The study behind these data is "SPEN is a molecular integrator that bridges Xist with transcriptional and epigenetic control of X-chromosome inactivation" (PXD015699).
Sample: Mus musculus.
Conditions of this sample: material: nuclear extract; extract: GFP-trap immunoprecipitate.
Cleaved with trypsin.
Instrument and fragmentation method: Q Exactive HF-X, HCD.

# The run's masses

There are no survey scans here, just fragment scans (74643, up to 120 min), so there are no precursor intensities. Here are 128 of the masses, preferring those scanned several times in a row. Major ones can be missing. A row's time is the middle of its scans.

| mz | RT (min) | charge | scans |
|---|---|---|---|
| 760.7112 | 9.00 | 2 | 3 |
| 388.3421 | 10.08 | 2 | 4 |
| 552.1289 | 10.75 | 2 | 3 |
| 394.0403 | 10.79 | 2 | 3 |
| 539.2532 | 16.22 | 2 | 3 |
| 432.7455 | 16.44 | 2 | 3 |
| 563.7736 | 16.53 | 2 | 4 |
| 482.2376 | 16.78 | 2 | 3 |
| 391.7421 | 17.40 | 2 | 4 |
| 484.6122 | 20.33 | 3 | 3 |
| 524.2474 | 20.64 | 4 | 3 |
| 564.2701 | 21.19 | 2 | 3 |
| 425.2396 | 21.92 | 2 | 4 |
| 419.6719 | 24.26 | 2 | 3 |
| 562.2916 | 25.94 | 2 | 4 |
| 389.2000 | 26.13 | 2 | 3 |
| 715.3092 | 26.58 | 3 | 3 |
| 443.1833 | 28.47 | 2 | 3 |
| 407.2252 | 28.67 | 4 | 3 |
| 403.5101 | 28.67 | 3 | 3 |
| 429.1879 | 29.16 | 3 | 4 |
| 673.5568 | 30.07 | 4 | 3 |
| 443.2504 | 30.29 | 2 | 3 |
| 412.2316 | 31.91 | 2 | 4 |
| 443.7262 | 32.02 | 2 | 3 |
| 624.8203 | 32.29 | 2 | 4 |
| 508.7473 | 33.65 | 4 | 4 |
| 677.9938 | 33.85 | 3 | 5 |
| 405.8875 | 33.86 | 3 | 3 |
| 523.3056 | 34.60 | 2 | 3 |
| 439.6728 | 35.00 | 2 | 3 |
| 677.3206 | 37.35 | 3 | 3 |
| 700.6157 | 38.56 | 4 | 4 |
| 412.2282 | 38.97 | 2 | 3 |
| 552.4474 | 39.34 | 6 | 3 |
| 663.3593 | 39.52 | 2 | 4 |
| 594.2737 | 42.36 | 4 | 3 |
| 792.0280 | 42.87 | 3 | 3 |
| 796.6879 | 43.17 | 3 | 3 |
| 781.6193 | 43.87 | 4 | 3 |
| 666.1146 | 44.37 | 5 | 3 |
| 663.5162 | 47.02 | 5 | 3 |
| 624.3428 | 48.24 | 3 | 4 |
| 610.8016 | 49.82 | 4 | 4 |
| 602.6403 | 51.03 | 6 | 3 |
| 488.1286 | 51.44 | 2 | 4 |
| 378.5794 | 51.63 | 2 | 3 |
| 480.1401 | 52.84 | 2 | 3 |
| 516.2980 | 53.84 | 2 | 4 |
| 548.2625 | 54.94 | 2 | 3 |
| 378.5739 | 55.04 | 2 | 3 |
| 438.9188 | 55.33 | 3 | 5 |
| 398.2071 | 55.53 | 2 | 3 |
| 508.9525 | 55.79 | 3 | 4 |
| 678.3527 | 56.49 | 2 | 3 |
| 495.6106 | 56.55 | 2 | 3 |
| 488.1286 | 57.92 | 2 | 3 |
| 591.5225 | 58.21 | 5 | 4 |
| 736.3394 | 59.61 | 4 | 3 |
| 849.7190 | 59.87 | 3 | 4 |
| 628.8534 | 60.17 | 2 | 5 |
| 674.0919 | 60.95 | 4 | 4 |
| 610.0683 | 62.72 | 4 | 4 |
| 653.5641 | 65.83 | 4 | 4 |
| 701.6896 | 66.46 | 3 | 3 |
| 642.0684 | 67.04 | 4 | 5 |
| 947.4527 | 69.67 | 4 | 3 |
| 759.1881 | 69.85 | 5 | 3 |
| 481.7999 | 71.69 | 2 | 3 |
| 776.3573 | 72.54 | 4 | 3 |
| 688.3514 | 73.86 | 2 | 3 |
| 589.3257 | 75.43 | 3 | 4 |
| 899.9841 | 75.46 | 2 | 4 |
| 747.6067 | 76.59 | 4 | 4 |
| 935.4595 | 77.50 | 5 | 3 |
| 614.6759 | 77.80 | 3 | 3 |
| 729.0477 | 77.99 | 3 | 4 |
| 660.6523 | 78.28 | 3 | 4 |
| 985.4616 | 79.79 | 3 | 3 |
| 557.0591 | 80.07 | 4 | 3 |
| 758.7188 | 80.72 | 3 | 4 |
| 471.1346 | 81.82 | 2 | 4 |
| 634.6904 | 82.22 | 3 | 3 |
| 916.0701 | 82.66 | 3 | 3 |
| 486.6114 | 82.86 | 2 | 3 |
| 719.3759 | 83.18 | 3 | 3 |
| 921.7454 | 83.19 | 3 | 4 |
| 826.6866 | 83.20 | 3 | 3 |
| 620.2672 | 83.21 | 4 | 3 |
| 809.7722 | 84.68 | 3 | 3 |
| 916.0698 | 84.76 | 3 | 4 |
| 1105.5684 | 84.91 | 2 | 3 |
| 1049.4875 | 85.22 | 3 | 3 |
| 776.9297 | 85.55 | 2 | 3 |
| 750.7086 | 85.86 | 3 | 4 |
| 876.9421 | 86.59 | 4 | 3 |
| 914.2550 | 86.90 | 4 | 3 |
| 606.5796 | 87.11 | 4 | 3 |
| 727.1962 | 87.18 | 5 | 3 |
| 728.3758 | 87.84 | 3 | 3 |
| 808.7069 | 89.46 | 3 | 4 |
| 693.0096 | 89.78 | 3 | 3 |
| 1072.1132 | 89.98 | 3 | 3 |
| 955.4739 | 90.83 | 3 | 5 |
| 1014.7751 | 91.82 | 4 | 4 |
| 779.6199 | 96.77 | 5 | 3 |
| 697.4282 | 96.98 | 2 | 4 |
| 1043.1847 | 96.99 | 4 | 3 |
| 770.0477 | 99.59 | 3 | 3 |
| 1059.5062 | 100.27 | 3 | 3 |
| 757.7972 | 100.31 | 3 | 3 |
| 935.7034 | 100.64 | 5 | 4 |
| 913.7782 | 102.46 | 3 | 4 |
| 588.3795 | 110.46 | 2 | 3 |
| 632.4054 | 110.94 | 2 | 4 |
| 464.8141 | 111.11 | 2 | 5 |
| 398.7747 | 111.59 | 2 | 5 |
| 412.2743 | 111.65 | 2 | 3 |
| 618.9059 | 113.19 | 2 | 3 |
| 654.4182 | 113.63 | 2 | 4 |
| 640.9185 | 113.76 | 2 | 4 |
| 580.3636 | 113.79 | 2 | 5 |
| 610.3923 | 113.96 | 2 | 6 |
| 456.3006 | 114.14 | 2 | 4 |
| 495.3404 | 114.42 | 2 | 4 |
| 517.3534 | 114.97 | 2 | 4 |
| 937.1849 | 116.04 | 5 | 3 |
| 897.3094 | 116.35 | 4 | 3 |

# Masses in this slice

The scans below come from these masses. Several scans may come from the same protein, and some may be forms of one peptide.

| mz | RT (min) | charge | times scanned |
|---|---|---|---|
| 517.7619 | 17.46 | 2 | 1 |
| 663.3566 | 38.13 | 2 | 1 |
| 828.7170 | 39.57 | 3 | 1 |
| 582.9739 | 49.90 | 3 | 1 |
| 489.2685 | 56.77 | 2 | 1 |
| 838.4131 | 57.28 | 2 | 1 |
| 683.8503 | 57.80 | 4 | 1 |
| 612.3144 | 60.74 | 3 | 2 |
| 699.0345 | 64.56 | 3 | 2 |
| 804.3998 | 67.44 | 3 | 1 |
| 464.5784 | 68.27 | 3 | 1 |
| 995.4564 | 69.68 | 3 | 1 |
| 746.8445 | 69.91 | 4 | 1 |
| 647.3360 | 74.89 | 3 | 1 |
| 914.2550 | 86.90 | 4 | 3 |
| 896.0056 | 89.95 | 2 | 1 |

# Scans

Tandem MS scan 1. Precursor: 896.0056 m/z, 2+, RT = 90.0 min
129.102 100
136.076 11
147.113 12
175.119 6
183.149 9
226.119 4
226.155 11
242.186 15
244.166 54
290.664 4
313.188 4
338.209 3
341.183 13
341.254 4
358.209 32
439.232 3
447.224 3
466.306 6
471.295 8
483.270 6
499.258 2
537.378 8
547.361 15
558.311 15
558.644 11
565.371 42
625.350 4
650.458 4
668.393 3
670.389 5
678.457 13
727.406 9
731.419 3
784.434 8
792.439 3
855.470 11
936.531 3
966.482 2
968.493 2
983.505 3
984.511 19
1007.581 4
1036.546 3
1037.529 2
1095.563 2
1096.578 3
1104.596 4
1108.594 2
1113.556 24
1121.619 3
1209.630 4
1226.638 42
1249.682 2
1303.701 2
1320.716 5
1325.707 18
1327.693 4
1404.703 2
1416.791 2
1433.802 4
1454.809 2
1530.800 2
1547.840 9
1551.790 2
Fragment ions: {"y1": 147.11, "y2": 244.17, "y3": 358.21, "y4": 471.30, "y6": 670.39, "y7": 784.43, "y8": 855.47, "y9": 984.51, "y10": 1113.56, "y11": 1226.64, "y12": 1325.71, "y13^2+": 727.41, "b3": 338.21, "b4": 466.31, "b5": 565.37, "b6": 678.46, "b9": 1007.58, "b10": 1121.62, "b11": 1249.68, "b11^2+": 625.35, "b12": 1320.72, "b13": 1433.80, "b14": 1547.84, "y1-H2O": 129.10, "y2-H2O": 226.16, "y3-NH3": 341.18, "b5-H2O": 547.36, "b10-NH3": 1104.60, "b12-NH3": 1303.70, "a5": 537.38, "a6": 650.46, "internal-IK": 242.19, "internal-QAI": 313.19, "internal-IKV": 341.25}
Top hit: [-18.0106]-ELIKVLEEANQAINPK, 0.70
Protein: Probable ATP-dependent RNA helicase DDX17 (Ddx17, Q501J6), if the peptide is right

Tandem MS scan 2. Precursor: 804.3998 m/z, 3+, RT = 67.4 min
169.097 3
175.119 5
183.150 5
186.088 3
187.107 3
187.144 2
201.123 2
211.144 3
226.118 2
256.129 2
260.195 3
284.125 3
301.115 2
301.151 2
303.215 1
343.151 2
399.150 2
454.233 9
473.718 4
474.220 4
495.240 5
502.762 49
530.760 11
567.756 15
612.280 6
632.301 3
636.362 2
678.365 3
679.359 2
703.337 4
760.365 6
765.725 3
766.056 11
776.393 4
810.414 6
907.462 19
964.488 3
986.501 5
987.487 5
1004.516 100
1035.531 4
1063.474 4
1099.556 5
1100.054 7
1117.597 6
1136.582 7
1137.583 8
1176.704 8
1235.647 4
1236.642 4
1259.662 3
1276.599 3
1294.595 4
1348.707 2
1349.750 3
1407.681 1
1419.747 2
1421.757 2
Fragment ions: {"y1": 175.12, "y8": 810.41, "y9": 907.46, "y9^2+": 454.23, "y10": 1004.52, "y10^2+": 502.76, "y11": 1117.60, "y13": 1259.66, "b2": 187.11, "b15": 1294.60, "b16": 1407.68, "y10-H2O": 986.50, "y10-NH3": 987.49, "b2-H2O": 169.10, "b3-H2O": 256.13, "b12-H2O": 1063.47, "b15-H2O": 1276.60, "internal-LP-CO": 183.15, "internal-SL": 201.12, "internal-LP": 211.14, "internal-SAAA": 301.15}
Top hit: VSSSSGSPAFSSAAALPPGSYASLGR, 0.90
Protein: CLIP-associating protein 1 (Clasp1, Q80TV8)

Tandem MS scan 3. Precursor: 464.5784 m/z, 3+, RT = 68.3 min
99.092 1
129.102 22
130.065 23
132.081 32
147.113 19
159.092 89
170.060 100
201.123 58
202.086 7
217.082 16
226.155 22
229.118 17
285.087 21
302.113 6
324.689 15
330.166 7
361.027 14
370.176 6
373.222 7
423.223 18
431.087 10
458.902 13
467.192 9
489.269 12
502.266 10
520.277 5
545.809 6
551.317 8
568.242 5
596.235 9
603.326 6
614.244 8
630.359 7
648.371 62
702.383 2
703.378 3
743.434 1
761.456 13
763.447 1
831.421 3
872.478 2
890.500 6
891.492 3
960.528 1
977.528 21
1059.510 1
Fragment ions: {"y1": 147.11, "y3": 423.22, "y4": 551.32, "y5": 648.37, "y5^2+": 324.69, "y6": 761.46, "y7": 890.50, "y8": 977.53, "y8^2+": 489.27, "y9^2+": 545.81, "y10^2+": 603.33, "b2": 302.11, "y1-H2O": 129.10, "y5-H2O": 630.36, "precursor-NH3^3+": 458.90, "internal-LS": 201.12, "internal-SE": 217.08, "internal-PK": 226.16, "internal-DL": 229.12, "internal-LSE": 330.17, "internal-PKF": 373.22, "internal-PKFE": 502.27, "immonium W": 159.09}
Top hit: WDLSELPKFEK, 0.99
Protein: Probable ATP-dependent RNA helicase DDX17 (Ddx17, Q501J6)

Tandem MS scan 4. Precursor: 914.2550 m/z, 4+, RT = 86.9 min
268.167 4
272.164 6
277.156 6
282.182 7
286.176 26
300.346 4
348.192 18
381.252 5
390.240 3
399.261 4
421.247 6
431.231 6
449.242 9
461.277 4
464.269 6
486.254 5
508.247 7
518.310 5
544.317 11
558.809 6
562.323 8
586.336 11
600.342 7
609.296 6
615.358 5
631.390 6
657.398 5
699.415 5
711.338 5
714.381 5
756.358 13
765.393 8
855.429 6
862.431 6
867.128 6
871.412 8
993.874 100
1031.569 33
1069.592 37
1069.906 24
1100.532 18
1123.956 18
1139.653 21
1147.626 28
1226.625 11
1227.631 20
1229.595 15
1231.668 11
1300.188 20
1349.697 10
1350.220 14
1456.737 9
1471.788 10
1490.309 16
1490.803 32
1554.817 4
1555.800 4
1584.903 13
Fragment ions: {"y11": 1139.65, "y22^2+": 1231.67, "y23^2+": 1300.19, "y23^3+": 867.13, "y24^2+": 1349.70, "y27^2+": 1490.31, "y27^3+": 993.87, "y28^3+": 1031.57, "b3": 286.18, "b4": 449.24, "b5": 562.32, "b3-H2O": 268.17, "b4-H2O": 431.23, "b5-H2O": 544.32, "b6-H2O": 657.40, "b27-H2O^2+": 1490.80, "a4": 421.25, "internal-YL": 277.16, "internal-LPA": 282.18, "internal-LAY": 348.19, "internal-PAIV": 381.25, "internal-YLL": 390.24, "internal-LAYL": 461.28, "internal-PAIVH": 518.31, "internal-PAIVHI": 631.39}
Top hit: TLAYLLPAIVHINHQPYLERGDGPICLVLAPTR, 0.90
Protein: Probable ATP-dependent RNA helicase DDX17 (Ddx17, Q501J6)

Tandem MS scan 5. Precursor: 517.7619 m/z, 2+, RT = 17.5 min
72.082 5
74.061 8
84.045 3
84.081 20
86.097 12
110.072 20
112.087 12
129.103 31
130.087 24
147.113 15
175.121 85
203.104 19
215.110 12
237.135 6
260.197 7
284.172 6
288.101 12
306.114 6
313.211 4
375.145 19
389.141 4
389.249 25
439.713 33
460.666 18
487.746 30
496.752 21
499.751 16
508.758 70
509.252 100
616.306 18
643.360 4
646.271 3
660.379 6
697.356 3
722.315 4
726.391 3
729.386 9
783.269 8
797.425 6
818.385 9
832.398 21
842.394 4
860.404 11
Fragment ions: {"y1": 175.12, "y3": 389.25, "y6": 722.32, "y7^2+": 439.71, "b2": 313.21, "b5": 646.27, "b7": 860.40, "b7-H2O": 842.39, "precursor-H2O^2+": 508.76, "precursor-NH3^2+": 509.25, "internal-RCD": 375.15, "immonium T": 74.06, "immonium L/I": 86.10, "immonium R-NH3": 112.09}
Top hit: RRCDDLTR, 0.85
Protein: Probable ATP-dependent RNA helicase DDX17 (Ddx17, Q501J6)
Probable second peptide in the scan: TTCLASSSHK, 2+, precursor 517.75. Ions: y1 147.11, b2 203.10, y2 284.17, b3 306.11, y6 616.31, y7 729.39, y8 832.40

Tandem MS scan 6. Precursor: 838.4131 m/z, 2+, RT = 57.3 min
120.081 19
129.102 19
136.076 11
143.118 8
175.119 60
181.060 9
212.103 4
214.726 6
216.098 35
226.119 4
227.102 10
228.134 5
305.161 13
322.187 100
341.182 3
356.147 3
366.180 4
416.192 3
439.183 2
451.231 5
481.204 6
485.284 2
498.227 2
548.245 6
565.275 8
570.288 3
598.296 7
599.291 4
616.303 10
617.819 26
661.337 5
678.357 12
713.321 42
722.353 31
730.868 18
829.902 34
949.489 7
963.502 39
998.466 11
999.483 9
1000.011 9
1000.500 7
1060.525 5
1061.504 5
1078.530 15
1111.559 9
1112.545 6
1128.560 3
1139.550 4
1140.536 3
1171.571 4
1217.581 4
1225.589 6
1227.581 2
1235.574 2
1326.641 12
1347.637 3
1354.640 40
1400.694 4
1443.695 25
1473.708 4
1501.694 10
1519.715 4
Fragment ions: {"y1": 175.12, "y2": 322.19, "y3": 451.23, "y4": 565.28, "y5": 678.36, "y7": 963.50, "y8": 1078.53, "y9^2+": 617.82, "y11^2+": 730.87, "b2": 216.10, "b5": 598.30, "b6": 713.32, "b8": 998.47, "b9": 1111.56, "b10": 1225.59, "b11": 1354.64, "b12": 1501.69, "y2-NH3": 305.16, "y4-NH3": 548.25, "y8-H2O": 1060.53, "y8-NH3": 1061.50, "y11-NH3": 1443.70, "y11-NH3^2+": 722.35, "a11": 1326.64, "a12": 1473.71, "precursor-NH3^2+": 829.90, "internal-QP": 226.12, "internal-PE": 227.10, "internal-LN": 228.13, "internal-PERD": 498.23, "immonium F": 120.08}
Top hit: SQPERDWVLNEFR, 0.99
Protein: Probable ATP-dependent RNA helicase DDX17 (Ddx17, Q501J6)

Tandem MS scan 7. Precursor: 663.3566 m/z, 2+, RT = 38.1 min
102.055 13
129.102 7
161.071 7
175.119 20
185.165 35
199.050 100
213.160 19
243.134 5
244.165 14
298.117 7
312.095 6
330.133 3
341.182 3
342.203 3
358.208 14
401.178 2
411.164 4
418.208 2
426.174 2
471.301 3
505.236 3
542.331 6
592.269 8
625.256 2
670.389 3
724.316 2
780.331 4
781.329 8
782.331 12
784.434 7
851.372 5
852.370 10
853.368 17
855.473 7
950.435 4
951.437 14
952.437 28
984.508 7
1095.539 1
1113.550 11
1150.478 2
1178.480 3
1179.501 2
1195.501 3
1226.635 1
Fragment ions: {"y2": 244.17, "y3": 358.21, "y5": 542.33, "y6": 670.39, "y7": 784.43, "y8": 855.47, "y9": 984.51, "y10": 1113.55, "y11": 1226.64, "b2": 213.16, "b3": 342.20, "y1-H2O": 129.10, "y3-NH3": 341.18, "y10-H2O": 1095.54, "a2": 185.17, "immonium E": 102.06}
Top hit: VLEEANQAINPK, 0.99
Protein: Probable ATP-dependent RNA helicase DDX17 (Ddx17, Q501J6)

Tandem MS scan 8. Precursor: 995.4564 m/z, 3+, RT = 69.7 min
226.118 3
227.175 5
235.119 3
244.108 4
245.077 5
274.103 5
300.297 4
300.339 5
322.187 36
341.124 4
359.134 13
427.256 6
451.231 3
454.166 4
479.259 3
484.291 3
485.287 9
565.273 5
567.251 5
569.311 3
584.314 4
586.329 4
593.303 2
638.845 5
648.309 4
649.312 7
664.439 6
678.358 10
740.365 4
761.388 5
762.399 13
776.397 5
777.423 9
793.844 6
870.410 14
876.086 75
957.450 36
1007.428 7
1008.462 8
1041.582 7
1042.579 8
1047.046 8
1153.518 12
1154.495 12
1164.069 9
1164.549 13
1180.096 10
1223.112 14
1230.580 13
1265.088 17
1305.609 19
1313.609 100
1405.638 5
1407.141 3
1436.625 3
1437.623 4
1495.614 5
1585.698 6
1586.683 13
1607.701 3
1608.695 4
Fragment ions: {"y2": 322.19, "y3": 451.23, "y3^2+": 226.12, "y4": 565.27, "y5": 678.36, "y6": 777.42, "y21^2+": 1265.09, "y22^2+": 1313.61, "b3": 359.13, "b24^2+": 1405.64, "b3-H2O": 341.12}
Top hit: DGWPAM[+15.9949]CIHGDKSQPE[-18.0106]RDWVLNEFR, 0.10 / DGWPAM[+15.9949]CIHGDKS[-18.0106]QPERDWVLNEFR, 0.10 / DGWPAM[+15.9949]CIHGD[-18.0106]KSQPERDWVLNEFR, 0.10 / DGWPAM[+15.9949]CIHGDKSQPERD[-18.0106]WVLNEFR, 0.10
Localization is not certain.
Protein: Probable ATP-dependent RNA helicase DDX17 (Ddx17, Q501J6), if the peptide is right

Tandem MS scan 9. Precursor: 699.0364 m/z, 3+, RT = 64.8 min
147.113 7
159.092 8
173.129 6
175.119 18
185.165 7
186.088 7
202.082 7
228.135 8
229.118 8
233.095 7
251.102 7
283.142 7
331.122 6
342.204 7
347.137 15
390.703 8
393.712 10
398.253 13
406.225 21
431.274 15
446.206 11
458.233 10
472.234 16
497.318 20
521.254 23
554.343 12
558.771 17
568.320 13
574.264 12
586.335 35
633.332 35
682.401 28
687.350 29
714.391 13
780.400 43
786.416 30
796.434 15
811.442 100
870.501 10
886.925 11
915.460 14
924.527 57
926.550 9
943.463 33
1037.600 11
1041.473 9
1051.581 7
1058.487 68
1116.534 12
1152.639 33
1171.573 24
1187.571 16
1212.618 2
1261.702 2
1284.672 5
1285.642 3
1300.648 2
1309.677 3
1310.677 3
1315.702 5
Fragment ions: {"y1": 147.11, "y3": 431.27, "y5": 633.33, "y6": 780.40, "y6^2+": 390.70, "y7": 943.46, "y7^2+": 472.23, "y8": 1058.49, "y9": 1171.57, "y10": 1284.67, "b3": 398.25, "b4": 497.32, "b5": 554.34, "b6": 682.40, "b7": 811.44, "b7^2+": 406.23, "b8": 924.53, "b9": 1037.60, "b10": 1152.64, "b11": 1315.70, "y8-NH3": 1041.47, "internal-GQ": 186.09, "internal-QV": 228.14, "internal-ID": 229.12, "internal-LID": 342.20}
Top hit: RLQVGQELIDYFSDRQK, 0.99
Protein: CLIP-associating protein 1 (Clasp1, Q80TV8)

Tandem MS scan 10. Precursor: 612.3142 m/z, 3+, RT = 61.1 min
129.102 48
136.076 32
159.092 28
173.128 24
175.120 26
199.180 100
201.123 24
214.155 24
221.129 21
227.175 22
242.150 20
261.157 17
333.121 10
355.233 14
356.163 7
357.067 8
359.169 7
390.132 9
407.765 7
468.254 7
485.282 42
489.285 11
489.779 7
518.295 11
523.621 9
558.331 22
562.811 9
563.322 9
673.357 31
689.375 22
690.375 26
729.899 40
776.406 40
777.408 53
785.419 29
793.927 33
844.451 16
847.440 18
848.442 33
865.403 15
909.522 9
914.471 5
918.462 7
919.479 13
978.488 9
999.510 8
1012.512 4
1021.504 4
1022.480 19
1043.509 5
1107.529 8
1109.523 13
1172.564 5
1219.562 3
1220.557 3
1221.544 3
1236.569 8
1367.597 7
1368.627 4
Fragment ions: {"y2": 261.16, "y4": 518.30, "y7": 865.40, "y8": 978.49, "y9": 1107.53, "y10": 1236.57, "y11": 1367.60, "b2": 227.18, "b3": 355.23, "y1-H2O": 129.10, "y10-NH3": 1219.56, "a2": 199.18, "y10-NH3 isotope": 1220.56}
Top hit: LIQLMEEIM[+15.9949]AEKENK, 0.99
Protein: Probable ATP-dependent RNA helicase DDX17 (Ddx17, Q501J6)

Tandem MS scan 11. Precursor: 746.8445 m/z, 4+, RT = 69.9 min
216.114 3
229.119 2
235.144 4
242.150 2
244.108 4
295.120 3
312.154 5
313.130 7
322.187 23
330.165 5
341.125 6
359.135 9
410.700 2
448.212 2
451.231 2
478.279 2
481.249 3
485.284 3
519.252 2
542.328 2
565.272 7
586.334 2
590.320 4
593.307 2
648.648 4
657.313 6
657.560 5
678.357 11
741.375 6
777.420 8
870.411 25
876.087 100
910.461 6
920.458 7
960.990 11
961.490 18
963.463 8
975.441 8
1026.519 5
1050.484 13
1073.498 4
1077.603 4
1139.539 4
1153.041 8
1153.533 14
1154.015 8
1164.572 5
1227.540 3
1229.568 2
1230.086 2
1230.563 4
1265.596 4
Fragment ions: {"y2": 322.19, "y3": 451.23, "y4": 565.27, "y5": 678.36, "y6": 777.42, "y20^2+": 1229.57, "y22^3+": 876.09, "y22^4+": 657.31, "b3": 359.14, "b20^2+": 1154.02, "b3-H2O": 341.13, "internal-GW-CO": 216.11, "internal-GW": 244.11, "y22^4+ isotope": 657.56}
Top hit: DGWPAM[+15.9949]CIHGDKSQPE[-18.0106]RDWVLNEFR, 0.10 / DGWPAM[+15.9949]CIHGDKS[-18.0106]QPERDWVLNEFR, 0.10 / DGWPAM[+15.9949]CIHGD[-18.0106]KSQPERDWVLNEFR, 0.10 / DGWPAM[+15.9949]CIHGDKSQPERD[-18.0106]WVLNEFR, 0.05
Localization is not certain.
Protein: Probable ATP-dependent RNA helicase DDX17 (Ddx17, Q501J6), if the peptide is right

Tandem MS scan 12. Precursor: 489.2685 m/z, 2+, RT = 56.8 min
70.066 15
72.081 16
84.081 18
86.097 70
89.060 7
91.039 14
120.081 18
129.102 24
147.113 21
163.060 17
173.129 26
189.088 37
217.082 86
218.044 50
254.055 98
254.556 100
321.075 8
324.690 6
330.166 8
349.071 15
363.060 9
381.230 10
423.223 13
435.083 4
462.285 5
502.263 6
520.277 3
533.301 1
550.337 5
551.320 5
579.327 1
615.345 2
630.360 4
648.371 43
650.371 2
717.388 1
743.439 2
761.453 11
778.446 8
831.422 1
Compared with scan 3, this peptide measures about 414.19 Da lighter. Shared peaks include scan 3's y1, y3, y4, y5, y5^2+ and y6.
Fragment ions: {"y1": 147.11, "y3": 423.22, "y4": 551.32, "y5": 648.37, "y5^2+": 324.69, "y6": 761.45, "y6^2+": 381.23, "b2": 217.08, "b3": 330.17, "b7": 831.42, "y1-H2O": 129.10, "y5-H2O": 630.36, "y6-H2O": 743.44, "a2": 189.09, "internal-PKFE": 502.26, "immonium P": 70.07, "immonium K-NH3": 84.08, "immonium L/I": 86.10, "immonium F": 120.08}
Top hit: SELPKFEK, 0.99
Protein: Probable ATP-dependent RNA helicase DDX17 (Ddx17, Q501J6)

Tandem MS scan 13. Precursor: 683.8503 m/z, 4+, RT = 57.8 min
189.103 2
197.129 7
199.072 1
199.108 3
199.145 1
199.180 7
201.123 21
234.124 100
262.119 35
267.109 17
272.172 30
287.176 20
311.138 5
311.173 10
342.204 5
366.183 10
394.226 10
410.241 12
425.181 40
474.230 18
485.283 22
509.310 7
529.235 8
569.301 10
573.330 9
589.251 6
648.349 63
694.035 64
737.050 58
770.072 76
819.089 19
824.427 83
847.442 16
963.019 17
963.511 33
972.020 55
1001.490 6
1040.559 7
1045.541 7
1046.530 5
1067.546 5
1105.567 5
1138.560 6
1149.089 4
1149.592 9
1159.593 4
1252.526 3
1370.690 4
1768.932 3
Fragment ions: {"y4^2+": 287.18, "y6^2+": 394.23, "y16^2+": 972.02, "y16^3+": 648.35, "y17^2+": 1040.56, "y17^3+": 694.04, "y18^3+": 737.05, "y19^3+": 770.07, "y20^3+": 824.43, "b2": 262.12, "b3": 425.18, "y16-H2O^2+": 963.02, "y16-NH3^2+": 963.51, "a2": 234.12, "internal-TP": 199.11, "internal-EH": 267.11, "internal-FY": 311.14}
Top hit: NFYVEHPEVARLTPYEVDELRR, 0.90
Protein: Probable ATP-dependent RNA helicase DDX17 (Ddx17, Q501J6)

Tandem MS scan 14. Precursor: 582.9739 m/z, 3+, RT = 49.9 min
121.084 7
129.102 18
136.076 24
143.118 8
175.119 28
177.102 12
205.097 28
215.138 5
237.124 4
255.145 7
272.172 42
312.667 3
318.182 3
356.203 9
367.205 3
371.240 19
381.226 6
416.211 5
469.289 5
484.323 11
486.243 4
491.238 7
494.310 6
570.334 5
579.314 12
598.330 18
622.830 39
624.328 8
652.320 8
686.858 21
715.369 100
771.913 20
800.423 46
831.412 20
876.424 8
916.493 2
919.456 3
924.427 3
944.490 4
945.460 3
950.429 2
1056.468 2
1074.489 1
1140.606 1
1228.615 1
Fragment ions: {"y1": 175.12, "y4": 491.24, "y8": 831.41, "y8^2+": 416.21, "y9": 944.49, "y12^2+": 622.83, "y13^2+": 686.86, "y14^2+": 715.37, "y15^2+": 771.91, "y16^2+": 800.42, "b2": 205.10, "b3": 318.18, "b9": 916.49, "a2": 177.10}
Top hit: FGLGQSGRIPGSVNAMR, 0.99
Protein: CLIP-associating protein 1 (Clasp1, Q80TV8)

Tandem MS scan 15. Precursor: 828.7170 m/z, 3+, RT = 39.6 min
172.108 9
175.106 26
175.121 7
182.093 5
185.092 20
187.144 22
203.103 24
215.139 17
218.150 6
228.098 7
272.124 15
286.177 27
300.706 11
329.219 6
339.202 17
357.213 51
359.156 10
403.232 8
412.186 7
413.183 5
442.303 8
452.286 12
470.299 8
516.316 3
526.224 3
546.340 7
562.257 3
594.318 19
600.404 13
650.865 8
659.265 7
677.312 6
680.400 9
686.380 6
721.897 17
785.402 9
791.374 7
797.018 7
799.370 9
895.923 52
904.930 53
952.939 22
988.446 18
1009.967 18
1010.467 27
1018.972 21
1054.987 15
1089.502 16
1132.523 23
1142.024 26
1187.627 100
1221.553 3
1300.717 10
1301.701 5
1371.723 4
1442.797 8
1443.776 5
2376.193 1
Fragment ions: {"y1": 175.12, "y4": 600.40, "y4^2+": 300.71, "y10^2+": 677.31, "y14^2+": 904.93, "y16^2+": 1018.97, "b2": 203.10, "y14-H2O^2+": 895.92, "y15-H2O^2+": 952.94, "y16-H2O^2+": 1009.97, "y16-NH3^2+": 1010.47, "y18-NH3^2+": 1089.50, "y19-H2O^2+": 1132.52, "b2-H2O": 185.09, "b3-H2O": 272.12, "b4-H2O": 359.16, "b7-NH3": 659.27, "a2": 175.11}
Top hit: TTSSANNPNLMYQDECDRRLR, 0.90
Protein: Probable ATP-dependent RNA helicase DDX17 (Ddx17, Q501J6)

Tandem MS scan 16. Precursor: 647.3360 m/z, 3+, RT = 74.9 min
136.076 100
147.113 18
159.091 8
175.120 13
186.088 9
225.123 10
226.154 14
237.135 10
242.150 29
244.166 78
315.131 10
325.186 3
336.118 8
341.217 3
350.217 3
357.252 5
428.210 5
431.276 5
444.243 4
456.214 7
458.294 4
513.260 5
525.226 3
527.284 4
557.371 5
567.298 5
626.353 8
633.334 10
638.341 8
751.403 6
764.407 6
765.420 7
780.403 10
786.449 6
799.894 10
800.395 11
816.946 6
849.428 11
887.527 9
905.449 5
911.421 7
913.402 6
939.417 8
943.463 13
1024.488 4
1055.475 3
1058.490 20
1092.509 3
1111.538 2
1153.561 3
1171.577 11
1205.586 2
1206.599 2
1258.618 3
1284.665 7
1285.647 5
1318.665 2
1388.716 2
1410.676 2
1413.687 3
Fragment ions: {"y1": 147.11, "y3": 431.28, "y5": 633.33, "y6": 780.40, "y7": 943.46, "y8": 1058.49, "y9": 1171.58, "y10": 1284.67, "y11": 1413.69, "y13^2+": 799.89, "y14^2+": 849.43, "b2": 242.15, "b3": 341.22, "y9-H2O": 1153.56, "b2-NH3": 225.12, "b7-NH3": 751.40, "internal-GQ": 186.09, "internal-GQE": 315.13, "immonium Y": 136.08, "y13^2+ isotope": 800.40}
Top hit: LQVGQELIDYFSDRQK at M+1, 0.99
Protein: CLIP-associating protein 1 (Clasp1, Q80TV8)

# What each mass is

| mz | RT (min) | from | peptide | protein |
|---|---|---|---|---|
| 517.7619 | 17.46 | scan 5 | RRCDDLTR | Ddx17 |
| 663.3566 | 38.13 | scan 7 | VLEEANQAINPK | Ddx17 |
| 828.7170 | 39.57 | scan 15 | TTSSANNPNLMYQDECDRRLR | Ddx17 |
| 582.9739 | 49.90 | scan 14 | FGLGQSGRIPGSVNAMR | Clasp1 |
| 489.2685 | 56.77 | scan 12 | SELPKFEK | Ddx17 |
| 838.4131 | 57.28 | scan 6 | SQPERDWVLNEFR | Ddx17 |
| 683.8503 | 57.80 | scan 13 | NFYVEHPEVARLTPYEVDELRR | Ddx17 |
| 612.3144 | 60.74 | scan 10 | LIQLMEEIM[+15.9949]AEKENK | Ddx17 |
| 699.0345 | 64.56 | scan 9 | RLQVGQELIDYFSDRQK | Clasp1 |
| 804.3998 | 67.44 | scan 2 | VSSSSGSPAFSSAAALPPGSYASLGR | Clasp1 |
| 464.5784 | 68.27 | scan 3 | WDLSELPKFEK | Ddx17 |
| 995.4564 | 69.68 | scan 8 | DGWPAM[+15.9949]CIHGDKSQPE[-18.0106]RDWVLNEFR (only a guess) | Ddx17, if the peptide is right |
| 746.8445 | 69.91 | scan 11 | DGWPAM[+15.9949]CIHGDKSQPE[-18.0106]RDWVLNEFR (only a guess) | Ddx17, if the peptide is right |
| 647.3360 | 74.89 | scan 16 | LQVGQELIDYFSDRQK at M+1 | Clasp1 |
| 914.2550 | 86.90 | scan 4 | TLAYLLPAIVHINHQPYLERGDGPICLVLAPTR | Ddx17 |
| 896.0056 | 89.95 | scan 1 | [-18.0106]-ELIKVLEEANQAINPK (uncertain) | Ddx17, if the peptide is right |

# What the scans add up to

- Scans 2, 9, 14 and 16: 4 peptides of CLIP-associating protein 1 (Clasp1, Q80TV8). These scans cover residues 20-36, 614-639 and 773-789 of its 1535 residues.
- Scans 3, 4, 5, 6, 7, 10, 12, 13 and 15: 9 peptides of Probable ATP-dependent RNA helicase DDX17 (Ddx17, Q501J6). These scans cover residues 43-75, 143-175, 327-341, 350-357, 374-386, 457-468 and 490-510 of its 650 residues. Scans 1, 8 and 11 may belong here too.